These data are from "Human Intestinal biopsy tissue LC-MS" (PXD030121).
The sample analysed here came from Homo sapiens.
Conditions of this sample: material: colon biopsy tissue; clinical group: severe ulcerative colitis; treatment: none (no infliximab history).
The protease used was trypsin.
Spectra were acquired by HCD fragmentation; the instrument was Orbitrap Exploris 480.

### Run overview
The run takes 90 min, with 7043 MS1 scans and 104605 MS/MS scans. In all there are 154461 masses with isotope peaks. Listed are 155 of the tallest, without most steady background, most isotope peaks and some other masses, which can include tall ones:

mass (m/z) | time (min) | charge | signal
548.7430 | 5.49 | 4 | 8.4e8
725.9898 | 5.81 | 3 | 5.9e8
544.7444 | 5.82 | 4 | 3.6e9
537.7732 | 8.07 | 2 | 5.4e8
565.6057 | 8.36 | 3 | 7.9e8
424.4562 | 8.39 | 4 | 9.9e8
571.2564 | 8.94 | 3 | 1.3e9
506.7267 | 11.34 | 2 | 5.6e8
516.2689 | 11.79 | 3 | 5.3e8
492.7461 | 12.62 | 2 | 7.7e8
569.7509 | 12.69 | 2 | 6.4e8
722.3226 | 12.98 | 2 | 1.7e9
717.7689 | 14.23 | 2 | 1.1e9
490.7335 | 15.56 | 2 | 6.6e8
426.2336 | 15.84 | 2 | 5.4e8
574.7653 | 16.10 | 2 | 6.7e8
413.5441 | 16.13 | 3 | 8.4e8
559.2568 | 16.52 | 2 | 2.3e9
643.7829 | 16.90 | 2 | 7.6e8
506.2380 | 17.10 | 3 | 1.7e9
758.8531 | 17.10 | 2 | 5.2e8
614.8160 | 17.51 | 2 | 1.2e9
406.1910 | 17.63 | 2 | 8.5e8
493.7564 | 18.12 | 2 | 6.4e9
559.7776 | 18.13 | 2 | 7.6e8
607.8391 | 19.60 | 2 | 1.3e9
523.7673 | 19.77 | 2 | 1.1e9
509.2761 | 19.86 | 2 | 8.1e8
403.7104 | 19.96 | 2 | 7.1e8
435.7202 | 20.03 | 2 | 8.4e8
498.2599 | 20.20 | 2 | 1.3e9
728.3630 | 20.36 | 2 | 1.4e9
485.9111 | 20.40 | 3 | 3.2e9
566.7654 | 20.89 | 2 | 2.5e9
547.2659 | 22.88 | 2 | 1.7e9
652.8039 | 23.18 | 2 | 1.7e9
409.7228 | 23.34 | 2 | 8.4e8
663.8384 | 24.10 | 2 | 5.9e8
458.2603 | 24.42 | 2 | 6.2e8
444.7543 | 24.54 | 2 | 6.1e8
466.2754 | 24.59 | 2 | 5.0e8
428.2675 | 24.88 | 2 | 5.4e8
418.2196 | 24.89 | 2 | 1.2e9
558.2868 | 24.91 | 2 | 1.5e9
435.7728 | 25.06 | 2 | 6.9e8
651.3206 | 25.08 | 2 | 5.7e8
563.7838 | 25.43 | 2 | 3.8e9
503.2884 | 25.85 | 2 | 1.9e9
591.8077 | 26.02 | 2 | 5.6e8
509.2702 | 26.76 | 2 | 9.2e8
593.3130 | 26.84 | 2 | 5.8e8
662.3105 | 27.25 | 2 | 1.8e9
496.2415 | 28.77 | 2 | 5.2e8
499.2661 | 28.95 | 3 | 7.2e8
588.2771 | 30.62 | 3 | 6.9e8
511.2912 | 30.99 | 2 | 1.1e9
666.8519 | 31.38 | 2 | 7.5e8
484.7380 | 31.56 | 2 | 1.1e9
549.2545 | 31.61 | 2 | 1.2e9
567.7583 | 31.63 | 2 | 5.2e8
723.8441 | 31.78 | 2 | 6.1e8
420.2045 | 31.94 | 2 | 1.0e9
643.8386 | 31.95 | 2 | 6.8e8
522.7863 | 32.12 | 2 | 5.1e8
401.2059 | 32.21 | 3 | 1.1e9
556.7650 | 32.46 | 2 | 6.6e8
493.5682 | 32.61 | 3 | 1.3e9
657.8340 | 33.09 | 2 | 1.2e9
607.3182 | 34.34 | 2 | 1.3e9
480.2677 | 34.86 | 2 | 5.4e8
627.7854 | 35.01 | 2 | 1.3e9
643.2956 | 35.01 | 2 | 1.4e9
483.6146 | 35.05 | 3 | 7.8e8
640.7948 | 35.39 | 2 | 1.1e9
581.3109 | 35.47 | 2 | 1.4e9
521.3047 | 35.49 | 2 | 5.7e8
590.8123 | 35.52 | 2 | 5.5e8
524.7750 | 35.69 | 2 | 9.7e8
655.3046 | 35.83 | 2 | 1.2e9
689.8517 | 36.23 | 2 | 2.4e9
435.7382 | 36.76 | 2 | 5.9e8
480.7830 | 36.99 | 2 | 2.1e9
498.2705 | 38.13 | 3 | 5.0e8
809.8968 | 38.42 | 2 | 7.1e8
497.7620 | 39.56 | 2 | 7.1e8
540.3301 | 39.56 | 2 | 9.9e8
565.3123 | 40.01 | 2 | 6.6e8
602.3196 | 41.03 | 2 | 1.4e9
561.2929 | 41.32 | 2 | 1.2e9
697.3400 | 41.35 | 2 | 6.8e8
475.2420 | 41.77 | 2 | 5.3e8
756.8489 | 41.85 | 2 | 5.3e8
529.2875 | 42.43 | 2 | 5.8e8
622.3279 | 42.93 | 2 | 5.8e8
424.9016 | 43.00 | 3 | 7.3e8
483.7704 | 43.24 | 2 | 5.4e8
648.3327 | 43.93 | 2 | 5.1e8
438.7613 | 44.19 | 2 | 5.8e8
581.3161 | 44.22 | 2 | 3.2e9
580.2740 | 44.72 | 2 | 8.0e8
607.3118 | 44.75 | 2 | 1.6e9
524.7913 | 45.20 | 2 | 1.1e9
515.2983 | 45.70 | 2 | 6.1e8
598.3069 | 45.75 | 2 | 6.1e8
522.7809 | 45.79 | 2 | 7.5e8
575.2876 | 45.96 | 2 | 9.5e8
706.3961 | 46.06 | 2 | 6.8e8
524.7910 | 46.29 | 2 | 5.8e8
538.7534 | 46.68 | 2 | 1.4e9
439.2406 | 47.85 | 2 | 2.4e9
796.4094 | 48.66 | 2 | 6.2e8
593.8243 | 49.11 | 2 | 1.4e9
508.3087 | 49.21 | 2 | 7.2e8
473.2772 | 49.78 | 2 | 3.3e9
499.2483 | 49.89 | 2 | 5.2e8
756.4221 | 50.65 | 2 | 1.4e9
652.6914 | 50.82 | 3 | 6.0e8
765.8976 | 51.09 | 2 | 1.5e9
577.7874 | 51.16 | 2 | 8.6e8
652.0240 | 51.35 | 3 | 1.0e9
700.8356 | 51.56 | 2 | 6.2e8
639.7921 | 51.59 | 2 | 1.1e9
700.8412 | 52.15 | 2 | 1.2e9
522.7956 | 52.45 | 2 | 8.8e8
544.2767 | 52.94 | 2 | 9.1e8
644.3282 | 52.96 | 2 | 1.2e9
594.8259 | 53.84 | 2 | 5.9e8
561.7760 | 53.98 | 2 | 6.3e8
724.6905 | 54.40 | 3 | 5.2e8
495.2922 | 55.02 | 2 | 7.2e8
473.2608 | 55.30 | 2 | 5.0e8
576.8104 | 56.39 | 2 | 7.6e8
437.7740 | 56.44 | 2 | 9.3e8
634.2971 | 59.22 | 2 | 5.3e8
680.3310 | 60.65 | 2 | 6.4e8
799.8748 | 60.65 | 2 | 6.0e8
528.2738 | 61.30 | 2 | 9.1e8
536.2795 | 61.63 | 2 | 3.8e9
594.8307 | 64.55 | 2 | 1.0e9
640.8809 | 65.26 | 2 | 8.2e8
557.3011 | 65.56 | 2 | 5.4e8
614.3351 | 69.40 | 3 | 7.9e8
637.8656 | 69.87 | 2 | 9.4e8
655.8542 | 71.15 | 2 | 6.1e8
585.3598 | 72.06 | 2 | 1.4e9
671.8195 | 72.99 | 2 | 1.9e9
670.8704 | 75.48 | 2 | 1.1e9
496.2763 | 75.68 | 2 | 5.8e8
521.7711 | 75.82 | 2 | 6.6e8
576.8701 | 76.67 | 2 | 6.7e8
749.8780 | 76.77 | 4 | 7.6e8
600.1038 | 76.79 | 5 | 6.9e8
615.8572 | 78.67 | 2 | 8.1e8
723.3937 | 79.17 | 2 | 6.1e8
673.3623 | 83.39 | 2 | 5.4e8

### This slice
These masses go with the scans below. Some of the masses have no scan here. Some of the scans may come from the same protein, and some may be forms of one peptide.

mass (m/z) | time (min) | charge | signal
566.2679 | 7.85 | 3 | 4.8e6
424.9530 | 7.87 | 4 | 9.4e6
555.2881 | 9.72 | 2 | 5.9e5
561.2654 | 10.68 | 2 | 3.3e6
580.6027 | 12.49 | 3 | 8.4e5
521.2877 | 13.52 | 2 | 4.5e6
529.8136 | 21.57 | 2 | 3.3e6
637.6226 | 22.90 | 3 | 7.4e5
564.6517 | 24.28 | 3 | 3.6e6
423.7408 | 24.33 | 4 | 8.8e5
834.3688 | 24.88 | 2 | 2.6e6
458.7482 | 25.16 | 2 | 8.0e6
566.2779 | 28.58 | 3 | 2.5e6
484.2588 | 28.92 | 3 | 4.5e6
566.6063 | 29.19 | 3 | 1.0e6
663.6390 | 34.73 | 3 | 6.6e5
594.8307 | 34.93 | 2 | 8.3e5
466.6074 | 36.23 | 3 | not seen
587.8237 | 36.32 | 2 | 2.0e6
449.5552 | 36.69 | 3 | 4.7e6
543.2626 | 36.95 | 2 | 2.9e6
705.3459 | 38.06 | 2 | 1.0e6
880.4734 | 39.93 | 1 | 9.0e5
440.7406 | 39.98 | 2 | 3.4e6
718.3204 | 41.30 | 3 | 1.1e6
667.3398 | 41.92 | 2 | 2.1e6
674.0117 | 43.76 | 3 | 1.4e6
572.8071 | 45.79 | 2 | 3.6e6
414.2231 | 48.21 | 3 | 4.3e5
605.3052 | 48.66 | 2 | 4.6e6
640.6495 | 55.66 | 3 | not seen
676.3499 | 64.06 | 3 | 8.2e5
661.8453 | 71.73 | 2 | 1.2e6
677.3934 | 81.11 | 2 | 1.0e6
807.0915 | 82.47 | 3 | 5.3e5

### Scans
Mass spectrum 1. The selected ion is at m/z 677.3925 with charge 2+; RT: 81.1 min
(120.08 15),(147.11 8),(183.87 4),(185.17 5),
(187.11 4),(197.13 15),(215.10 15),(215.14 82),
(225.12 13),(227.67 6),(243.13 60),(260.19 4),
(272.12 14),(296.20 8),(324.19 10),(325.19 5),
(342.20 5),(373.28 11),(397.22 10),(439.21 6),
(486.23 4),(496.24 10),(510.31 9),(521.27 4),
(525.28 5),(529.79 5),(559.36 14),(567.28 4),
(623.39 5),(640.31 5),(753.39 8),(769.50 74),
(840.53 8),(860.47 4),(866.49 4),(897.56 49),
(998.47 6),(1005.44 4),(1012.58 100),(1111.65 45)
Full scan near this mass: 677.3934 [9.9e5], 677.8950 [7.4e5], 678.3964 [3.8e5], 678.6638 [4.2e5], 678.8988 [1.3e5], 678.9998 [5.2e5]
Putative IDs:
  ELVDGAPLWLLK (0.99)
Protein: F-box only protein 2 (FBXO2, Q9UK22)
Matched peaks:
147.11	y1
187.11	internal VD-28
215.10	internal VD
215.14	a2
225.12	b2-18
243.13	b2
260.19	y2
272.12	internal VDG
324.19	b3-18
342.20	b3
373.28	y3
397.22	internal PLW
439.21	b4-18
496.24	b5-18
559.36	y4
623.39	internal PLWLL
769.50	y6
840.53	y7
897.56	y8
1012.58	y9
1111.65	y10

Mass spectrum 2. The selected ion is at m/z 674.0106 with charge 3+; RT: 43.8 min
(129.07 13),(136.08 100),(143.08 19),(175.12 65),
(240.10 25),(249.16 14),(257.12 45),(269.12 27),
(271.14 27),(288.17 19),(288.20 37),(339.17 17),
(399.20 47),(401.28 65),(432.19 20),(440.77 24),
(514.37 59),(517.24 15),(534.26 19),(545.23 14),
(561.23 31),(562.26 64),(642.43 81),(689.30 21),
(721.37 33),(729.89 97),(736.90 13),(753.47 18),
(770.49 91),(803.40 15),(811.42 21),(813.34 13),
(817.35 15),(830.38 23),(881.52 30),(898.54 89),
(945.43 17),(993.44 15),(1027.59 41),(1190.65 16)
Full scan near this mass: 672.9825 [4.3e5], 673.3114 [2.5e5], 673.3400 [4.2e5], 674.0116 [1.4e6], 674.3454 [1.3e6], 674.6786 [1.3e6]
Putative IDs:
  AAQQYPGNYEQQQILIR (0.99)
Protein: Golgi resident protein GCP60 (ACBD3, Q9H3P7)
Matched peaks:
136.08	immonium Y
143.08	b2
175.12	y1
257.12	internal QQ
269.12	internal PGN
271.14	b3
288.20	y2
399.20	b4
401.28	y3
432.19	internal YPGN
514.37	y4
517.24	internal QQYP
534.26	a5
545.23	b5-17
561.23	internal PGNYE
562.26	b5
642.43	y5
721.37	y12-17^2+
729.89	y12^2+
753.47	y6-17
770.49	y6
811.42	y13^2+
813.34	b8-17
830.38	b8
881.52	y7-17
898.54	y7
993.44	b9
1027.59	y8
1190.65	y9

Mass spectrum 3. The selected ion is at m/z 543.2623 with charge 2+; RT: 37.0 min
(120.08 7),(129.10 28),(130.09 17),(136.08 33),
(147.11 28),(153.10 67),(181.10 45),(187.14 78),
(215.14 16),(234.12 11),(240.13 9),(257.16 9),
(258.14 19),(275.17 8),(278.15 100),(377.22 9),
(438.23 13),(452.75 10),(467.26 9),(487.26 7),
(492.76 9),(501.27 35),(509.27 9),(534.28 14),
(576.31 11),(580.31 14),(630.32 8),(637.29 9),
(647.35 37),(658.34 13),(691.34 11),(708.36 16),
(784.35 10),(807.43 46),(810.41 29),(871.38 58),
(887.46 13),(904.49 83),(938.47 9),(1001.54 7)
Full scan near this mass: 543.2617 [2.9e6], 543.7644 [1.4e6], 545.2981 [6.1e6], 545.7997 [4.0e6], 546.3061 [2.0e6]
Putative IDs:
  TLSFTEMEK (0.99)
Protein: Coagulation factor XIII B chain (F13B, P05160)
Matched peaks:
120.08	immonium F
129.10	y1-18
130.09	y1-17
147.11	y1
187.14	a2
215.14	b2
258.14	y2-18
637.29	y5
784.35	y6
871.38	y7

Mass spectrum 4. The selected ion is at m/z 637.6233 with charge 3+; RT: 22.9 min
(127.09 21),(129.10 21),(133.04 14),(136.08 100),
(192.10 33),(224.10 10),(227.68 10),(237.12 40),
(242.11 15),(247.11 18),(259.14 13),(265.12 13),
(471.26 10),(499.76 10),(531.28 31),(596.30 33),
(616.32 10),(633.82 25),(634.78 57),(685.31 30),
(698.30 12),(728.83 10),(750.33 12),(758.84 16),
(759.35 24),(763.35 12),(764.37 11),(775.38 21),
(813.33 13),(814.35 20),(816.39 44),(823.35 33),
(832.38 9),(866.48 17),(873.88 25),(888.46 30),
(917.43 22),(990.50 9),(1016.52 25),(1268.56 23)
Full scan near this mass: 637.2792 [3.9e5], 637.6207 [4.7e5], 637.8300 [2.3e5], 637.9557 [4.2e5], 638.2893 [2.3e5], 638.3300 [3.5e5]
Putative IDs:
  DKVQYEC[+57.0215]ATGYYTAGGK (0.90)
Protein: Coagulation factor XIII B chain (F13B, P05160)
Matched peaks:
129.10	y1-18
133.04	immonium C(cam)
136.08	immonium Y
471.26	b4
596.30	y6
759.35	y7
763.35	b6
816.39	y8
873.88	b16-18^2+
917.43	y9

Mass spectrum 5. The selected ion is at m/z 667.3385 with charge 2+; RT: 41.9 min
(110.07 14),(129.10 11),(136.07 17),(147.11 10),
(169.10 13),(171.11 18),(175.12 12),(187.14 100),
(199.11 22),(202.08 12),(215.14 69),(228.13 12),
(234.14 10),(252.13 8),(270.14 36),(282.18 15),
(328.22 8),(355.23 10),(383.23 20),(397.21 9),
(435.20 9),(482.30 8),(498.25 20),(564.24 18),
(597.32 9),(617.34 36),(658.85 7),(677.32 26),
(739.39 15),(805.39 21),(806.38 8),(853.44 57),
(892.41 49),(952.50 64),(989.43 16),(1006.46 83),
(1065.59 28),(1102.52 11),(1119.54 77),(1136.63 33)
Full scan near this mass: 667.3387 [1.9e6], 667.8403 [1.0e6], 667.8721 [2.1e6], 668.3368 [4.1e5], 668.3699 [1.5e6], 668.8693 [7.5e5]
Putative IDs:
  TLLNSQLEMER (0.99)
Protein: TATA element modulatory factor (TMF1, P82094)
Matched peaks:
175.12	y1
187.14	a2
202.08	internal NS
215.14	b2
228.13	internal LN
328.22	b3
435.20	y3
564.24	y4
677.32	y5
805.39	y6
892.41	y7
989.43	y8-17
1006.46	y8
1102.52	y9-17
1119.54	y9

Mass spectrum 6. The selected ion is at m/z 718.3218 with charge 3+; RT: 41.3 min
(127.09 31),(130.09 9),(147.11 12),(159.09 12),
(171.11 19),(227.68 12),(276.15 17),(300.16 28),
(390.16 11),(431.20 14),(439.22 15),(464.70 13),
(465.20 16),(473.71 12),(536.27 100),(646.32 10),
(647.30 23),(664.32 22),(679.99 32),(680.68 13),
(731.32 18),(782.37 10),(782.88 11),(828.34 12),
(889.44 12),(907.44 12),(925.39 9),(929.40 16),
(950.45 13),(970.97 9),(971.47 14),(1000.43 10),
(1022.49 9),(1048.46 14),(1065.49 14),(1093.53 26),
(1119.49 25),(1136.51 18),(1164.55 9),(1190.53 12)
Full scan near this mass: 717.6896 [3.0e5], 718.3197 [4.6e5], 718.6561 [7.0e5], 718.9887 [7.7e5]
Putative IDs:
  LGEMWNNTAADDK[+43.0058]QPYEK (0.90)
Protein: High mobility group protein B1 (HMGB1, P09429)
Matched peaks:
130.09	y1-17
147.11	y1
159.09	immonium W
171.11	b2
276.15	y2
300.16	b3
390.16	internal PYE
431.20	b4
439.22	y3
536.27	y4
646.32	y5-18
647.30	y5-17
664.32	y5
731.32	b6
828.34	b7-17
929.40	b8-17
950.45	y7
1000.43	b9-17
1048.46	y8-17
1065.49	y8
1119.49	y9-17
1136.51	y9
1190.53	y10-17

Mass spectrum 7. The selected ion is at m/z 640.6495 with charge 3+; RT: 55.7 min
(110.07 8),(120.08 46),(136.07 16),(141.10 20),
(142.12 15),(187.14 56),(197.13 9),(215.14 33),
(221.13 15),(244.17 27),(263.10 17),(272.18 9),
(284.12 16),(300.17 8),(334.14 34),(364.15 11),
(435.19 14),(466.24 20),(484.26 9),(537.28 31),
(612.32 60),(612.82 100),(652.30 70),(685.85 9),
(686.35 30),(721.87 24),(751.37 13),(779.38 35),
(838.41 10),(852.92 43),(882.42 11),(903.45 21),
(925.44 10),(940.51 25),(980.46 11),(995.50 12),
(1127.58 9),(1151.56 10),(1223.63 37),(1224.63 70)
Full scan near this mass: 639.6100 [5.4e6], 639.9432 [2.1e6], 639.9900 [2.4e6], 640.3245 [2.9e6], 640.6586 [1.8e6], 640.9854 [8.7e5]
Putative IDs:
  ADGMLHISGLSSVDAGAYR (0.90)
Protein: Matrix-remodeling-associated protein 5 (MXRA5, Q9NR99)
Matched peaks:
110.07	immonium H
136.07	immonium Y
466.24	y4
537.28	y5
652.30	y6
751.37	y7
838.41	y8
882.42	b9
925.44	y9
995.50	b10
1151.56	b12-18

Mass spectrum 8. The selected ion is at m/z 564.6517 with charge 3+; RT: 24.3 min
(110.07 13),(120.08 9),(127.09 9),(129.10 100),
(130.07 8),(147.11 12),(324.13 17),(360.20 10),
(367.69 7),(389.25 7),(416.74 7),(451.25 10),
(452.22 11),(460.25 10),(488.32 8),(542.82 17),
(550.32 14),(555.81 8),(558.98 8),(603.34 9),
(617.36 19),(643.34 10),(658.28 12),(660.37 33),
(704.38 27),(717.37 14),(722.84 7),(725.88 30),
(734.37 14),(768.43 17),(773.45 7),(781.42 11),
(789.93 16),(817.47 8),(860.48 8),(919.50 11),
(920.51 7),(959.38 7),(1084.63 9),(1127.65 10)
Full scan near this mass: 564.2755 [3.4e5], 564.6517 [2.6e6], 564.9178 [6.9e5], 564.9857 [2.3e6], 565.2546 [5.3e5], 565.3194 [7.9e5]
Putative IDs:
  IKGEHPGLSIGDVAK[+43.0058]K (0.90)
Protein: High mobility group protein B1 (HMGB1, P09429) (or a close relative)
Matched peaks:
110.07	immonium H
129.10	y1-18
147.11	y1
324.13	internal GEH
360.20	b7^2+
389.25	y3
416.74	b8^2+
451.25	b9-18^2+
452.22	internal KGEH
460.25	b9^2+
488.32	y4
555.81	y11-17^2+
558.98	prec-17^3+
603.34	y5
643.34	y6-17
660.37	y6
717.37	y14-17^2+
725.88	y14^2+
773.45	y7
781.42	y15-17^2+
789.93	y15^2+
860.48	y8
919.50	b9
1127.65	y11

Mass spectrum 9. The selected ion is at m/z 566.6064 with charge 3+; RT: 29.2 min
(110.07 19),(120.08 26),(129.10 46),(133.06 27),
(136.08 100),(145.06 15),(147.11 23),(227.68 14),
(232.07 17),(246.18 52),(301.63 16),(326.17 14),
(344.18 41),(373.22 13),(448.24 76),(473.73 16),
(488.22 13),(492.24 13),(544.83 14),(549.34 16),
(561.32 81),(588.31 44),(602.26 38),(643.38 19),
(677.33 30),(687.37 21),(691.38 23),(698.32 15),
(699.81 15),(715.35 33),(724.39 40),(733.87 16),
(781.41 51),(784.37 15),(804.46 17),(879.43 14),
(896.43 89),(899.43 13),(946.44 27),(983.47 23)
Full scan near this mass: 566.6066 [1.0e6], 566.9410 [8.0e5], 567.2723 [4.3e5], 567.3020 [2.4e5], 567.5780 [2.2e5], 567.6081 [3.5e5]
Putative IDs:
  C[+57.0215]TKPDLSN[+0.9840]GYISDVK (0.99)
Protein: Coagulation factor XIII B chain (F13B, P05160)
Matched peaks:
129.10	y1-18
136.08	immonium Y
147.11	y1
246.18	y2
301.63	b5^2+
326.17	internal PDL
344.18	y3-17
448.24	y4
492.24	y9^2+
561.32	y5
602.26	b5
698.32	b6-17
715.35	b6
724.39	y6
781.41	y7
784.37	b7-18
896.43	y8
983.47	y9

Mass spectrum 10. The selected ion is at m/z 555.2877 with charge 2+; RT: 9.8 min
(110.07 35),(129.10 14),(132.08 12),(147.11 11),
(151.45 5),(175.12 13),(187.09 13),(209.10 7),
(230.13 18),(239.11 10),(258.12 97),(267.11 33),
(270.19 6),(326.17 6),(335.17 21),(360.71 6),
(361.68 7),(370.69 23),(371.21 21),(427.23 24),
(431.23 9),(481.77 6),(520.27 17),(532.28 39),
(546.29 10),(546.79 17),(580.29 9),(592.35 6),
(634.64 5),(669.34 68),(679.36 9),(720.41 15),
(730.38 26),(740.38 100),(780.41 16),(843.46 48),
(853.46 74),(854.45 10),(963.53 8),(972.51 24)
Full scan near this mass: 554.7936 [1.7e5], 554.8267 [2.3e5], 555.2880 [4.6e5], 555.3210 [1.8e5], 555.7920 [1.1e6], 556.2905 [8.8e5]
Putative IDs:
  HEIGELQQR (0.99)
Protein: TATA element modulatory factor (TMF1, P82094)
Matched peaks:
110.07	immonium H
175.12	y1
239.11	a2
267.11	b2
431.23	y3
730.38	y6
843.46	y7
972.51	y8

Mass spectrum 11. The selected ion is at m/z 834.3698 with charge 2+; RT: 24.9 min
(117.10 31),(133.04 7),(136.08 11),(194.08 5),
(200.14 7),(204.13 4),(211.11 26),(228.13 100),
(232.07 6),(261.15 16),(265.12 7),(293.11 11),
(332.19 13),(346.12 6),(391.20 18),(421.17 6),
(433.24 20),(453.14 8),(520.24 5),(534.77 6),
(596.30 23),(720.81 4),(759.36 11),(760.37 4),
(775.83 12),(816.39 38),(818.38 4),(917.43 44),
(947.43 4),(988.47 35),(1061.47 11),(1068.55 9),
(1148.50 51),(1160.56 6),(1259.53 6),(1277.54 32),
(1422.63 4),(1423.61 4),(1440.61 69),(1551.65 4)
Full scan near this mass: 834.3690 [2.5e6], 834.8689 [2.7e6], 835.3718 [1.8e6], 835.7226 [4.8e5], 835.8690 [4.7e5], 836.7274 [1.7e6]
Relative to scan 4, the neutral mass is about 243.12 Da lighter. The peaks in common include that scan's y6, y7, y8 and y9. Moved by the same mass: scan 4's b6 to 520.24 (b4 here).
Putative IDs:
  VQYEC[+57.0215]ATGYYTAGGK (0.99)
Protein: Coagulation factor XIII B chain (F13B, P05160)
Matched peaks:
133.04	immonium C(cam)
136.08	immonium Y
200.14	a2
204.13	y2
211.11	b2-17
228.13	b2
232.07	internal C[+57.0215]A
261.15	y3
265.12	internal YT
293.11	internal YE
332.19	y4
391.20	b3
421.17	internal QYE
433.24	y5
453.14	internal YEC[+57.0215]
520.24	b4
596.30	y6
720.81	y13^2+
759.36	y7
775.83	y14-18^2+
816.39	y8
917.43	y9
988.47	y10
1148.50	y11
1259.53	y12-18
1277.54	y12
1440.61	y13

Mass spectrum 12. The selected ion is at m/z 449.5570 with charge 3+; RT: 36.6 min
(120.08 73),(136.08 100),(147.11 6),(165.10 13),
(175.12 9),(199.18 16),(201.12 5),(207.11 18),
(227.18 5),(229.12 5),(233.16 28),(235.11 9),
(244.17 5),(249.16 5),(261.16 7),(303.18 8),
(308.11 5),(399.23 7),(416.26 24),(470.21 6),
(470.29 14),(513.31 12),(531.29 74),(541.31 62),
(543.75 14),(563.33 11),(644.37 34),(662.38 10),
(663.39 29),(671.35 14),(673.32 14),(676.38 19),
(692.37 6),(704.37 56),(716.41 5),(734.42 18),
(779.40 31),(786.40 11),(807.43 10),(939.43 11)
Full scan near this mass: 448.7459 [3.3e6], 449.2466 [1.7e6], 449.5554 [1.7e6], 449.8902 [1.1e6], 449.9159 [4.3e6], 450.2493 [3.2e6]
Putative IDs:
  FLFC[+57.0215]SEYRPK (0.98)
Protein: High mobility group protein B1 (HMGB1, P09429) (or a close relative)
Matched peaks:
120.08	immonium F
136.08	immonium Y
147.11	y1
233.16	a2
244.17	y2
261.16	b2
543.75	y8^2+
563.33	y4
692.37	y5
779.40	y6
939.43	y7

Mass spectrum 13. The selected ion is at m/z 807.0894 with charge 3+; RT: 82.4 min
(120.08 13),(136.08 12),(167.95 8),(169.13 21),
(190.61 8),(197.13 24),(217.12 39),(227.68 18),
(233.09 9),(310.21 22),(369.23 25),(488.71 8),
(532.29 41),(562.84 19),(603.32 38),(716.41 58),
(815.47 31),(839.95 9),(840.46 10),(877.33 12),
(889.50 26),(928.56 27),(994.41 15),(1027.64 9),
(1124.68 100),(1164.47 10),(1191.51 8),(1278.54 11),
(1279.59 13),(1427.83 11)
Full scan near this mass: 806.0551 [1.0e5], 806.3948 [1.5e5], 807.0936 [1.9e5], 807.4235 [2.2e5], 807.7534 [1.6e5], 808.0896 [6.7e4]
Putative IDs:
  METEYGPSVTSIPVIVIAYPPR (0.90)
Protein: Matrix-remodeling-associated protein 5 (MXRA5, Q9NR99)
Matched peaks:
136.08	immonium Y
169.13	internal PV-28
197.13	internal PV
233.09	a2
310.21	internal IPV
369.23	y3
532.29	y4
562.84	y10^2+
603.32	y5
716.41	y6
815.47	y7
877.33	b8-18
928.56	y8
994.41	b9
1027.64	y9
1124.68	y10
1164.47	b11-18

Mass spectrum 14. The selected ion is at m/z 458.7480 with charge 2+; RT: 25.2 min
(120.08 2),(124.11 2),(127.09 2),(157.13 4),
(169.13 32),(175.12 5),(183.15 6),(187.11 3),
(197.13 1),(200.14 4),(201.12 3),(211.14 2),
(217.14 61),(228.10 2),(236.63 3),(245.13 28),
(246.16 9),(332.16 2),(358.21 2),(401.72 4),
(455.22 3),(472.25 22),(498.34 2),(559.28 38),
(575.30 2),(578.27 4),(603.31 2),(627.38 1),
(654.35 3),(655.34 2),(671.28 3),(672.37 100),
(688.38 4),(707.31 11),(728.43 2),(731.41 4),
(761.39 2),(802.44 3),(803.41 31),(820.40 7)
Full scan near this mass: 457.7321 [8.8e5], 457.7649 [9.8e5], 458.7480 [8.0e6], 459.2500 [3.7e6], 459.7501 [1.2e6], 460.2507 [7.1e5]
Putative IDs:
  IMLSPEAR (0.99)
Protein: NAD kinase (NADK, O95544)
Matched peaks:
175.12	y1
201.12	internal LS
217.14	a2
236.63	y4^2+
245.13	b2
246.16	y2
332.16	internal MLS
358.21	b3
455.22	y4-17
472.25	y4
559.28	y5
654.35	y6-18
655.34	y6-17
672.37	y6
803.41	y7

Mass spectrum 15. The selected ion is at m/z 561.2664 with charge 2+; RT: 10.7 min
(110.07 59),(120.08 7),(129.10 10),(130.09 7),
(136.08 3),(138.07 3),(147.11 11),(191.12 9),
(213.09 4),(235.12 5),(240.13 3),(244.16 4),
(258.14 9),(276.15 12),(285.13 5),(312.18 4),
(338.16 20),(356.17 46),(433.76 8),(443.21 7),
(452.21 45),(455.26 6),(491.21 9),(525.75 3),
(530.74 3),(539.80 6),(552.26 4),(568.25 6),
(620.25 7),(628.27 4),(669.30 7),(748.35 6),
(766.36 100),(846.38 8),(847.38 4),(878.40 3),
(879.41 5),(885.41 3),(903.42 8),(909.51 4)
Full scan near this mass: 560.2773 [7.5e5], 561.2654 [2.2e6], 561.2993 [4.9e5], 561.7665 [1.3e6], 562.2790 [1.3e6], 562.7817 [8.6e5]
Putative IDs:
  AFHPTYEEK (0.99)
Protein: Golgi resident protein GCP60 (ACBD3, Q9H3P7)
Matched peaks:
110.07	immonium H
120.08	immonium F
129.10	y1-18
130.09	y1-17
136.08	immonium Y
147.11	y1
191.12	a2
235.12	internal HP
258.14	y2-18
276.15	y2
285.13	internal FH
338.16	b3-18
356.17	b3
443.21	y7-18^2+
452.21	y7^2+
491.21	internal PTYE
525.75	y8^2+
552.26	prec-18^2+
568.25	y4
620.25	internal PTYEE
669.30	y5
748.35	y6-18
766.36	y6
846.38	b7
885.41	y7-18
903.42	y7

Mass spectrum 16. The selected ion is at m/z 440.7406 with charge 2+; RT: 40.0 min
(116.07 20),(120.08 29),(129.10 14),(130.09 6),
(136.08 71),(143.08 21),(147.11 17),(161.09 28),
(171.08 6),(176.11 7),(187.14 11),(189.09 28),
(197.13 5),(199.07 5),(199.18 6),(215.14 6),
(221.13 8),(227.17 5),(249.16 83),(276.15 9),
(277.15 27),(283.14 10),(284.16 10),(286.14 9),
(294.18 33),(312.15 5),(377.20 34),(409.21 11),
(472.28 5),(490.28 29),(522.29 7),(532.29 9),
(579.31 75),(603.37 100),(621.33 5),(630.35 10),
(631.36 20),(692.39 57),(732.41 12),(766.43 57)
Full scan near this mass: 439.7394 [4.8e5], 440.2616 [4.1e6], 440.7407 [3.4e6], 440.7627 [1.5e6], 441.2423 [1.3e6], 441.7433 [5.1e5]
Putative IDs:
  STIGIDFK (0.99)
Protein: Ras-related protein Rab-10 (RAB10, P61026) (or a close relative)
Matched peaks:
120.08	immonium F
129.10	y1-18
130.09	y1-17
147.11	y1
161.09	a2
171.08	b2-18
189.09	b2
277.15	y2-17
284.16	b3-18
286.14	internal GID
294.18	y2
409.21	y3
472.28	b5
522.29	y4
579.31	y5
692.39	y6

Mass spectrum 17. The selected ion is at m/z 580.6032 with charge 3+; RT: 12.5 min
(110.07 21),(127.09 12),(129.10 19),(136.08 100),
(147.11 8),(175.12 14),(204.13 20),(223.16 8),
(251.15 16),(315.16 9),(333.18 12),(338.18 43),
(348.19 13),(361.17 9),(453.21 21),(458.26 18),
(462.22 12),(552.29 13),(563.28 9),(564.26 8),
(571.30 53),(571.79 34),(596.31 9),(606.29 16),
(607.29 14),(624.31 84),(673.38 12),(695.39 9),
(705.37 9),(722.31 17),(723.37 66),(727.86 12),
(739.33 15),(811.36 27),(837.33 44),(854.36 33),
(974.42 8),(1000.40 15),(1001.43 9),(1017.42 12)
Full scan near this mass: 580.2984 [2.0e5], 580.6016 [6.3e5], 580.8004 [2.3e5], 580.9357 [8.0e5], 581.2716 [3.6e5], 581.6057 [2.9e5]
Putative IDs:
  VTHTGQVYDDK[+43.0058]DYR (0.90)
Protein: NADH dehydrogenase [ubiquinone] iron-sulfur protein 6, mitochondrial (NDUFS6, O75380)
Matched peaks:
110.07	immonium H
136.08	immonium Y
175.12	y1
338.18	b3
453.21	y3
596.31	a6
606.29	b6-18
624.31	b6
705.37	b7-18
722.31	y5-17
723.37	b7
739.33	y5
837.33	y6-17
854.36	y6
1000.40	y7-17
1017.42	y7

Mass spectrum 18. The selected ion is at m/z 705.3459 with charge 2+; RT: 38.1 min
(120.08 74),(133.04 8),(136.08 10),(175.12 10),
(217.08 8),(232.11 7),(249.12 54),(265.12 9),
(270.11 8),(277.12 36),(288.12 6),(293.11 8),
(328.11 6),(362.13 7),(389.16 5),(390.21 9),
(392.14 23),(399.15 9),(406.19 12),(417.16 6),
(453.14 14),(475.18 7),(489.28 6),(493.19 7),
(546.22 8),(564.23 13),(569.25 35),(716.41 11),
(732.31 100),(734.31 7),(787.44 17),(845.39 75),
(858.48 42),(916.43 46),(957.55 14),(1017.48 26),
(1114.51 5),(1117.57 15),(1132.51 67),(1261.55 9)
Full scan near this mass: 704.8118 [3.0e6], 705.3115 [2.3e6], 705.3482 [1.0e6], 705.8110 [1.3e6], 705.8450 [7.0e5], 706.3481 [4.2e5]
Putative IDs:
  YEC[+57.0215]VAANLVGSAR (0.99)
Protein: Matrix-remodeling-associated protein 5 (MXRA5, Q9NR99)
Matched peaks:
133.04	immonium C(cam)
136.08	immonium Y
175.12	y1
265.12	a2
293.11	b2
390.21	y4
453.14	b3
489.28	y5
716.41	y7
787.44	y8
858.48	y9
957.55	y10
1117.57	y11

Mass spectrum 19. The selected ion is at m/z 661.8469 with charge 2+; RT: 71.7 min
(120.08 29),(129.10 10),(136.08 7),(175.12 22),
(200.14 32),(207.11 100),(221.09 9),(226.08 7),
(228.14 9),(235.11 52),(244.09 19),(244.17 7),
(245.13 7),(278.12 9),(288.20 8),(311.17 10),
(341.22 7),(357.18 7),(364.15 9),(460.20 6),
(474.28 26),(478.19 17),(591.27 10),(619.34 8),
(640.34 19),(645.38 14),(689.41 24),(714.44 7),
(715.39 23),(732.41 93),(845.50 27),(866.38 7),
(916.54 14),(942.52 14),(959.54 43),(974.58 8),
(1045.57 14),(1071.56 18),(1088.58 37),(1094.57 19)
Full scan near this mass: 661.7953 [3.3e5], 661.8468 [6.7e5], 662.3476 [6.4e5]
Putative IDs:
  SFENISK[+43.0058]WLR (0.90)
Protein: Ras-related protein Rab-10 (RAB10, P61026)
Matched peaks:
120.08	immonium F
175.12	y1
200.14	internal NI-28
207.11	a2
226.08	internal EN-18
228.14	internal NI
235.11	b2
244.09	internal EN
288.20	y2
357.18	internal ENI
364.15	b3
474.28	y3
478.19	b4
591.27	b5
645.38	y4
715.39	y5-17
732.41	y5
845.50	y6
942.52	y7-17
959.54	y7
1071.56	y8-17
1088.58	y8

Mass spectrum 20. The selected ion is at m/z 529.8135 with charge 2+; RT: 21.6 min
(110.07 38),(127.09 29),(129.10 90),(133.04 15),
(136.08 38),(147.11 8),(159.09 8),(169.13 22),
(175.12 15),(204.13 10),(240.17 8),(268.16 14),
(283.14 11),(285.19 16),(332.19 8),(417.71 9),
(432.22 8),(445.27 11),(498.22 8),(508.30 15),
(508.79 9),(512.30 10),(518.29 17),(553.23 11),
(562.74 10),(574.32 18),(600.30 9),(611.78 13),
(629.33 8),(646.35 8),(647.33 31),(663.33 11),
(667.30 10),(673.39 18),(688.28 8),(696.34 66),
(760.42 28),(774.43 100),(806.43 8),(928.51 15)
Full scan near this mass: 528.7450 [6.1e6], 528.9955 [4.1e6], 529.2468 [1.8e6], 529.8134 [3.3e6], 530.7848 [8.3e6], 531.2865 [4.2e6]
Putative IDs:
  IK[+43.0058]TVELQGK (0.90)
Protein: Ras-related protein Rab-10 (RAB10, P61026)
Matched peaks:
129.10	y1-18
147.11	y1
204.13	y2
268.16	b2-17
285.19	b2
332.19	y3
445.27	y4
574.32	y5
673.39	y6
774.43	y7
928.51	y8-17

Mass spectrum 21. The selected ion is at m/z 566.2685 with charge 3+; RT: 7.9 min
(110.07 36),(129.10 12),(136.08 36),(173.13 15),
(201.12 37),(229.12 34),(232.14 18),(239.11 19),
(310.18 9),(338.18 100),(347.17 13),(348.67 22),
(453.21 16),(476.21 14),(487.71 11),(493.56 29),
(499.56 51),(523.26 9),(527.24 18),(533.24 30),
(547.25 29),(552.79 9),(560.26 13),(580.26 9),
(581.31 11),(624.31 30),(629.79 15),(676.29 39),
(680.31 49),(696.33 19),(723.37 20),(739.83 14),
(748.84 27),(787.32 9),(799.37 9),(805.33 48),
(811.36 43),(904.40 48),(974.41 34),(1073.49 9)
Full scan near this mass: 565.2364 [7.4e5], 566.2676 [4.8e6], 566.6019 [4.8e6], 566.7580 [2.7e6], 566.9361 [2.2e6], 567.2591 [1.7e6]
Against scan 17, the neutral mass is about 43.00 Da lighter. The peaks in common include scan 17's b3, b6, b7 and y3. Moved by the same mass: that scan's y5 to 696.33, y6 to 811.36, y7 to 974.41.
Putative IDs:
  VTHTGQVYDDKDYR (0.99)
Protein: NADH dehydrogenase [ubiquinone] iron-sulfur protein 6, mitochondrial (NDUFS6, O75380)
Matched peaks:
110.07	immonium H
136.08	immonium Y
173.13	a2
201.12	b2
239.11	internal TH
338.18	b3
348.67	y5^2+
453.21	y3
487.71	y7^2+
499.56	y12^3+
533.24	y13^3+
560.26	prec-18^3+
581.31	y4
624.31	b6
629.79	y10^2+
680.31	b12^2+
696.33	y5
723.37	b7
739.83	y12-18^2+
748.84	y12^2+
799.37	y13^2+
811.36	y6
974.41	y7
1073.49	y8

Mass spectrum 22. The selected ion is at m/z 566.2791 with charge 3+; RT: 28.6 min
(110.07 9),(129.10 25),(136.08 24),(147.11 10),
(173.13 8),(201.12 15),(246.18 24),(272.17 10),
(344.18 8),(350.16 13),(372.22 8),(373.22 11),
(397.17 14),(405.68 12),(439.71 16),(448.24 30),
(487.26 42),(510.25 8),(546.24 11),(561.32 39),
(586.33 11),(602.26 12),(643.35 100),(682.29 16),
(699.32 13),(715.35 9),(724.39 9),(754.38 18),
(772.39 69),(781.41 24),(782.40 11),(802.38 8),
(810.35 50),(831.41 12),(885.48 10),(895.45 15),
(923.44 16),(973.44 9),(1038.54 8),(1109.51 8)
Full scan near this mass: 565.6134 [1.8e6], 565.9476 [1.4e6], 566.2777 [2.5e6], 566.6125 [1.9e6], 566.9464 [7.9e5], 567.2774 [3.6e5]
Compared with scan 9, the neutral mass is about 0.98 Da lighter. Shared peaks include that scan's b5, b6, y1, y2, y4, y5, y6 and y7. Moved by the same mass: that scan's y8 to 895.45.
Putative IDs:
  C[+57.0215]TKPDLSNGYISDVK (0.99)
Protein: Coagulation factor XIII B chain (F13B, P05160)
Matched peaks:
129.10	y1-18
136.08	immonium Y
147.11	y1
246.18	y2
344.18	y3-17
439.71	y8-17^2+
448.24	y4
561.32	y5
602.26	b5
715.35	b6
724.39	y6
781.41	y7
802.38	b7
895.45	y8
973.44	b9

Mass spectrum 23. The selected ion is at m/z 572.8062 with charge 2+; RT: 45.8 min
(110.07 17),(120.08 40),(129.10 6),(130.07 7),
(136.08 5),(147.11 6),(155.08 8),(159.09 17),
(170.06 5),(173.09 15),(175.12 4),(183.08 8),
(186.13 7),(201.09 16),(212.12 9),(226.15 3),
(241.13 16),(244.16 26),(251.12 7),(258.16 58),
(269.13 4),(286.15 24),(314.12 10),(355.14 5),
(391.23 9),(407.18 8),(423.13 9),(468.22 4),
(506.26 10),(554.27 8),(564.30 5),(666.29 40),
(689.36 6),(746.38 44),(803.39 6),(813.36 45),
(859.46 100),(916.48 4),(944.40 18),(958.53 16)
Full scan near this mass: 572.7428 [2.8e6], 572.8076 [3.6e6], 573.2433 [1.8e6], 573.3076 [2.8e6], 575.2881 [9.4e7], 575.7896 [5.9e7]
Putative IDs:
  WVLGDGTQIR (0.99)
Protein: Matrix-remodeling-associated protein 5 (MXRA5, Q9NR99)
Matched peaks:
159.09	immonium W
175.12	y1
258.16	a2
286.15	b2
564.30	prec-17^2+
689.36	y6
746.38	y7
859.46	y8
958.53	y9

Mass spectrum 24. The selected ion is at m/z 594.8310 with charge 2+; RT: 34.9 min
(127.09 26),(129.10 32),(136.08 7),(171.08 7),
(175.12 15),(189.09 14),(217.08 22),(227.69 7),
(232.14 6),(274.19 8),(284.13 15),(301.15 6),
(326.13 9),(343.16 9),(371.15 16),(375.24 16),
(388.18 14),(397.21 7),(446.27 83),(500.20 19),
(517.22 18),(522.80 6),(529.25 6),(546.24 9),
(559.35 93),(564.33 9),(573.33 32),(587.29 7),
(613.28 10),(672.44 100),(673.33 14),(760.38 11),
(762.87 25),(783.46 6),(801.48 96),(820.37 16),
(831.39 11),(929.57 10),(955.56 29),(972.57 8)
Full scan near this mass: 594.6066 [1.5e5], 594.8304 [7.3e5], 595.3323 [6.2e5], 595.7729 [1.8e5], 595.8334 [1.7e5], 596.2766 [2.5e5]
Putative IDs:
  TDK[+43.0058]ELIATVR (0.70)
  [+43.0058]-TDKELIATVR (0.20)
Protein: Flotillin-2 (FLOT2, Q14254)
Matched peaks, assuming the first:
175.12	y1
189.09	a2
217.08	b2
274.19	y2
301.15	internal K[+43.0058]E
371.15	b3-17
375.24	y3
388.18	b3
446.27	y4
500.20	b4-17
517.22	b4
559.35	y5
613.28	b5-17
672.44	y6
801.48	y7
955.56	y8-17
972.57	y8

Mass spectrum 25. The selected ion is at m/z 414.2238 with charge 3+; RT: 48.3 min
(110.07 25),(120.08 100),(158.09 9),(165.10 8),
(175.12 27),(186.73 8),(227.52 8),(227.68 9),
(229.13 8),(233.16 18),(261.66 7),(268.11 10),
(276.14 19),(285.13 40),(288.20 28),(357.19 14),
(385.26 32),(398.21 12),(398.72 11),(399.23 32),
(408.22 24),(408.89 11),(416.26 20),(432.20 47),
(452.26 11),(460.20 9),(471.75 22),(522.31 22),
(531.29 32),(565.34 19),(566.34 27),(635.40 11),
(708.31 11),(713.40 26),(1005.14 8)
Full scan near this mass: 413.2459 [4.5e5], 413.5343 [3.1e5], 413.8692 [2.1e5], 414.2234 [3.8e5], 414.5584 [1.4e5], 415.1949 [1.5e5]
Putative IDs:
  QGIFC[+57.0215]IHPLR (0.99)
Protein: Polyamine-transporting ATPase 13A2 (ATP13A2, Q9NQ11)
Matched peaks:
110.07	immonium H
120.08	immonium F
158.09	a2
175.12	y1
261.66	y4^2+
288.20	y2
385.26	y3
398.21	y6^2+
408.22	prec-18^3+
471.75	y7^2+
522.31	y4
635.40	y5

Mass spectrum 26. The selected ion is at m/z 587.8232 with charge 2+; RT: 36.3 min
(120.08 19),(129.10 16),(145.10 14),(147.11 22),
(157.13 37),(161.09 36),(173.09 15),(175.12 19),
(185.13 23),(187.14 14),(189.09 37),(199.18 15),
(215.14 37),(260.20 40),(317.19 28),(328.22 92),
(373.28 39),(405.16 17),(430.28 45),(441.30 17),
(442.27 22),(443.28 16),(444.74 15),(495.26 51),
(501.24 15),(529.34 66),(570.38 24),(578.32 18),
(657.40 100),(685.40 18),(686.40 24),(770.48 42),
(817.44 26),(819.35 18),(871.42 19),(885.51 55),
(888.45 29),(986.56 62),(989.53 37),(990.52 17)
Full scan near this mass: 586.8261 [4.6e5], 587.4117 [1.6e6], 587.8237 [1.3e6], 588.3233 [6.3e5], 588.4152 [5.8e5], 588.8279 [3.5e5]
Putative IDs:
  TSTDLQVLAAR (0.99)
Protein: 5'-3' exonuclease PLD4 (PLD4, Q96BZ4)
Matched peaks:
157.13	internal LA-28
161.09	a2
175.12	y1
185.13	internal LA
189.09	b2
317.19	y3
405.16	b4
430.28	y4
529.34	y5
657.40	y6
770.48	y7
885.51	y8
986.56	y9

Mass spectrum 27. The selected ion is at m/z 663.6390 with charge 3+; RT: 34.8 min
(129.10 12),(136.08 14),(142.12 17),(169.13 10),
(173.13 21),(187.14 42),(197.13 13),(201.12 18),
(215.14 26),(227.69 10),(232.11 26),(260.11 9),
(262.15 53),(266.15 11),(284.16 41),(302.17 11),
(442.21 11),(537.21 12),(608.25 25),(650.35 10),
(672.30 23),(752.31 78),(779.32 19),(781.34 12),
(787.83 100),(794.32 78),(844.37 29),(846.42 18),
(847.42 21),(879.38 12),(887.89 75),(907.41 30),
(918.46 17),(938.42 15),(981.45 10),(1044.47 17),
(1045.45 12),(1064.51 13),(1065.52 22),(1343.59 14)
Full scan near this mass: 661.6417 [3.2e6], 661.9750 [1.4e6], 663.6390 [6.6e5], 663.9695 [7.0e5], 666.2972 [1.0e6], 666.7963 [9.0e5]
Putative IDs:
  LTSLAC[+57.0215]GNQHIWAC[+57.0215]DSR (0.99)
Protein: Tectonin beta-propeller repeat-containing protein 2 (TECPR2, O15040)
Matched peaks:
173.13	internal SL-28
187.14	a2
197.13	b2-18
201.12	internal SL
215.14	b2
260.11	y4-18^2+
262.15	y2
284.16	b3-18
302.17	b3
537.21	y4
608.25	y5
672.30	y11^2+
752.31	y12^2+
779.32	y13-17^2+
787.83	y13^2+
794.32	y6
844.37	y14^2+
879.38	y15-17^2+
887.89	y15^2+
907.41	y7
938.42	y16^2+
1044.47	y8
1064.51	b10-18
1343.59	y11

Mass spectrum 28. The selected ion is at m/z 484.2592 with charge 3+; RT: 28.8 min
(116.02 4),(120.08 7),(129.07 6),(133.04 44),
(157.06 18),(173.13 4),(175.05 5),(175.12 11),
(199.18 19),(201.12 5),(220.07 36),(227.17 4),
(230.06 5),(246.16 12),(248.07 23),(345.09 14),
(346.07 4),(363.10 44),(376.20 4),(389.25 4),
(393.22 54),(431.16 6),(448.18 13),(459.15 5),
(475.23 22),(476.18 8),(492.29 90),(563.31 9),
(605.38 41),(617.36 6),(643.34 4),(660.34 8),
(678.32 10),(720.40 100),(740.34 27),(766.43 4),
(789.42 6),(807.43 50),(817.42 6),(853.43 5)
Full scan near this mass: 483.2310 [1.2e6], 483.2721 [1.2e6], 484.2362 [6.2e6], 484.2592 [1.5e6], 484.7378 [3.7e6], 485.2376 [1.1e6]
Putative IDs: no confident match

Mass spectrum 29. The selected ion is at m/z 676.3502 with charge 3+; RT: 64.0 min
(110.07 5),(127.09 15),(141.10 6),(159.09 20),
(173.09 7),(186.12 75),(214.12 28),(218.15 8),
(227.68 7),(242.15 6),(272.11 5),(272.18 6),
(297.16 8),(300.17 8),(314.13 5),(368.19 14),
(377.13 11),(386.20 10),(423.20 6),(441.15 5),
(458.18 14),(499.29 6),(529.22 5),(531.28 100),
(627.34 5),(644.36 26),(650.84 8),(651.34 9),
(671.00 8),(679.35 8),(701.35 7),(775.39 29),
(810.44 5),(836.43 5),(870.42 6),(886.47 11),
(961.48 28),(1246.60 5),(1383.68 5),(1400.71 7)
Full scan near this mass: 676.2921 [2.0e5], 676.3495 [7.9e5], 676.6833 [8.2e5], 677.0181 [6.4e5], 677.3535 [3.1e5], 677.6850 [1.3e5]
Putative IDs:
  NVTAIQGPGGK[+43.0058]WMIPSEAK (0.75)
Protein: Isocitrate dehydrogenase [NAD] subunit alpha, mitochondrial (IDH3A, P50213), if the peptide is right
Matched peaks:
159.09	immonium W
173.09	internal TA
186.12	a2
214.12	b2
218.15	y2
242.15	internal IQ
297.16	b3-18
314.13	internal PSE
368.19	b4-18
386.20	b4
499.29	b5
531.28	y5
627.34	b6
644.36	y6
775.39	y7
961.48	y8
1383.68	b13
1400.71	y13

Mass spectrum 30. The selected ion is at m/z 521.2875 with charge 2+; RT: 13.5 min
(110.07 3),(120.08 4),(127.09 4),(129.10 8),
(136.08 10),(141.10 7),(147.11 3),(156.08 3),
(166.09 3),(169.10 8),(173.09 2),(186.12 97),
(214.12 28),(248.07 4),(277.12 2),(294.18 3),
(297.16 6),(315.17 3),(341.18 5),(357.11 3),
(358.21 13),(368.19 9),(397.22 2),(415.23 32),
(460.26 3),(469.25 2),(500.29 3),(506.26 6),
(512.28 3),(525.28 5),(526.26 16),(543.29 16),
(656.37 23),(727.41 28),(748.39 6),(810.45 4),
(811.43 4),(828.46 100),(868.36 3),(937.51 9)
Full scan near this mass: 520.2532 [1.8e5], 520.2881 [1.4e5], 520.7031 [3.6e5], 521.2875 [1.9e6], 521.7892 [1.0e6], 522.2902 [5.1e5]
Putative IDs:
  NVTAIQGPGGK (0.99)
Protein: Isocitrate dehydrogenase [NAD] subunit alpha, mitochondrial (IDH3A, P50213)
Matched peaks:
129.10	y1-18
147.11	y1
173.09	internal TA
186.12	a2
214.12	b2
297.16	b3-18
315.17	b3
341.18	y4-17
358.21	y4
368.19	b4-18
415.23	y5
512.28	prec-18^2+
526.26	y6-17
543.29	y6
656.37	y7
727.41	y8
810.45	y9-18
811.43	y9-17
828.46	y9

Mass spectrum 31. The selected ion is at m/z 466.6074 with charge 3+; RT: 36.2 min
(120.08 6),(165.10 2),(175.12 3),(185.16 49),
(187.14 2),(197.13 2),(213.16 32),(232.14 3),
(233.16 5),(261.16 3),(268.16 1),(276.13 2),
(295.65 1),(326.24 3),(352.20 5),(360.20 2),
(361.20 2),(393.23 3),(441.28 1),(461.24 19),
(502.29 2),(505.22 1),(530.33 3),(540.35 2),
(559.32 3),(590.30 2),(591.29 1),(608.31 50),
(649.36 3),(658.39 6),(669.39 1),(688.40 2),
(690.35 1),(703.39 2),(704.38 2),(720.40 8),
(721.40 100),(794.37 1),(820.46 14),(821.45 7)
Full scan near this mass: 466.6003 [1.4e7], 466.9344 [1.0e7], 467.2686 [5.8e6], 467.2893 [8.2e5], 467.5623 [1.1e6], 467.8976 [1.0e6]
Putative IDs:
  KQIAVEAQEILR (0.90)
Protein: Flotillin-2 (FLOT2, Q14254)
Matched peaks:
120.08	b2-18^2+
175.12	y1
441.28	b4
530.33	y4
540.35	b5
658.39	y5
669.39	b6
Further peaks fit a co-eluting peptide: IVIFTQGR/2 at m/z 467.28, with b2 213.16, y2 232.14, b3 326.24, y3 360.20, y4 461.24, y5 608.31, y6 721.40, y7 820.46

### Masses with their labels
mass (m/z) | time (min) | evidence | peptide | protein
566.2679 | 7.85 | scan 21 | VTHTGQVYDDKDYR | NDUFS6
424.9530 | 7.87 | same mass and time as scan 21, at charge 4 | VTHTGQVYDDKDYR | NDUFS6
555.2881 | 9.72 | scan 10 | HEIGELQQR | TMF1
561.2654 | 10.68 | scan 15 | AFHPTYEEK | ACBD3
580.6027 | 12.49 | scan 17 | VTHTGQVYDDK[+43.0058]DYR | NDUFS6
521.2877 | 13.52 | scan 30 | NVTAIQGPGGK | IDH3A
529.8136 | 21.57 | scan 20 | IK[+43.0058]TVELQGK | RAB10
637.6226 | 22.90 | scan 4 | DKVQYEC[+57.0215]ATGYYTAGGK | F13B
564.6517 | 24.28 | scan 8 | IKGEHPGLSIGDVAK[+43.0058]K | HMGB1 (or a close relative)
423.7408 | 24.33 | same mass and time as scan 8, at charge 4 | IKGEHPGLSIGDVAK[+43.0058]K | HMGB1 (or a close relative)
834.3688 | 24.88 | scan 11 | VQYEC[+57.0215]ATGYYTAGGK | F13B
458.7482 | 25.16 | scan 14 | IMLSPEAR | NADK
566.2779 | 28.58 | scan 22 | C[+57.0215]TKPDLSNGYISDVK | F13B
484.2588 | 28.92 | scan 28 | unassigned | -
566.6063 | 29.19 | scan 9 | C[+57.0215]TKPDLSN[+0.9840]GYISDVK | F13B
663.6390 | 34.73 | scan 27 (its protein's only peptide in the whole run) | LTSLAC[+57.0215]GNQHIWAC[+57.0215]DSR | TECPR2 (rests on one peptide)
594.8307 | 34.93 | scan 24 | TDK[+43.0058]ELIATVR (site uncertain) | FLOT2
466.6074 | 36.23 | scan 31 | KQIAVEAQEILR | FLOT2
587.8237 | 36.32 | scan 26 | TSTDLQVLAAR | PLD4
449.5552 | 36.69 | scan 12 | FLFC[+57.0215]SEYRPK | HMGB1 (or a close relative)
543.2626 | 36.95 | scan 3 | TLSFTEMEK | F13B
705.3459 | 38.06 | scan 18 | YEC[+57.0215]VAANLVGSAR | MXRA5
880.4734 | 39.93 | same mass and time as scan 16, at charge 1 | STIGIDFK | RAB10 (or a close relative)
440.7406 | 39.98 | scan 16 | STIGIDFK | RAB10 (or a close relative)
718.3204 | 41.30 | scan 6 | LGEMWNNTAADDK[+43.0058]QPYEK | HMGB1
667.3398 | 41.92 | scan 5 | TLLNSQLEMER | TMF1
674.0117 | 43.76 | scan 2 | AAQQYPGNYEQQQILIR | ACBD3
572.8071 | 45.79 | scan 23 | WVLGDGTQIR | MXRA5
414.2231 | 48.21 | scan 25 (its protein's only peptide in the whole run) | QGIFC[+57.0215]IHPLR | ATP13A2 (rests on one peptide)
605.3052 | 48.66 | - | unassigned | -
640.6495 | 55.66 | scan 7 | ADGMLHISGLSSVDAGAYR | MXRA5
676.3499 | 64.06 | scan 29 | NVTAIQGPGGK[+43.0058]WMIPSEAK (uncertain) | IDH3A, if the peptide is right
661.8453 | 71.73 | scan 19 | SFENISK[+43.0058]WLR | RAB10
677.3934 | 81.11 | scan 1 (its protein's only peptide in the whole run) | ELVDGAPLWLLK | FBXO2 (rests on one peptide)
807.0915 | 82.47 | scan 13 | METEYGPSVTSIPVIVIAYPPR | MXRA5

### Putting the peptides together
- Scans 2 and 15: 2 peptides of Golgi resident protein GCP60 (ACBD3, Q9H3P7). These scans cover residues 101-109 and 262-278 of its 528 residues.
- Scans 3, 4, 9, 11 and 22: 4 peptides of Coagulation factor XIII B chain (F13B, P05160). These scans cover residues 91-105, 174-190 and 583-591 of its 661 residues.
- Scans 5 and 10: 2 peptides of TATA element modulatory factor (TMF1, P82094). These scans cover residues 741-749 and 889-899 of its 1093 residues.
- Scans 6, 8 and 12: 3 peptides of High mobility group protein B1 (HMGB1, P09429). These scans cover residues 103-146 of its 215 residues. 2 of the peptides could also come from a close relative.
- Scans 7, 13, 18 and 23: 4 peptides of Matrix-remodeling-associated protein 5 (MXRA5, Q9NR99). These scans cover residues 2081-2090, 2120-2132, 2597-2615 and 2713-2734 of its 2828 residues.
- Scans 16, 19 and 20: 3 peptides of Ras-related protein Rab-10 (RAB10, P61026). These scans cover residues 40-56 and 96-105 of its 200 residues. 1 of the peptides could also come from a close relative.
- Scans 24 and 31: 2 peptides of Flotillin-2 (FLOT2, Q14254). These scans cover residues 266-287 of its 428 residues.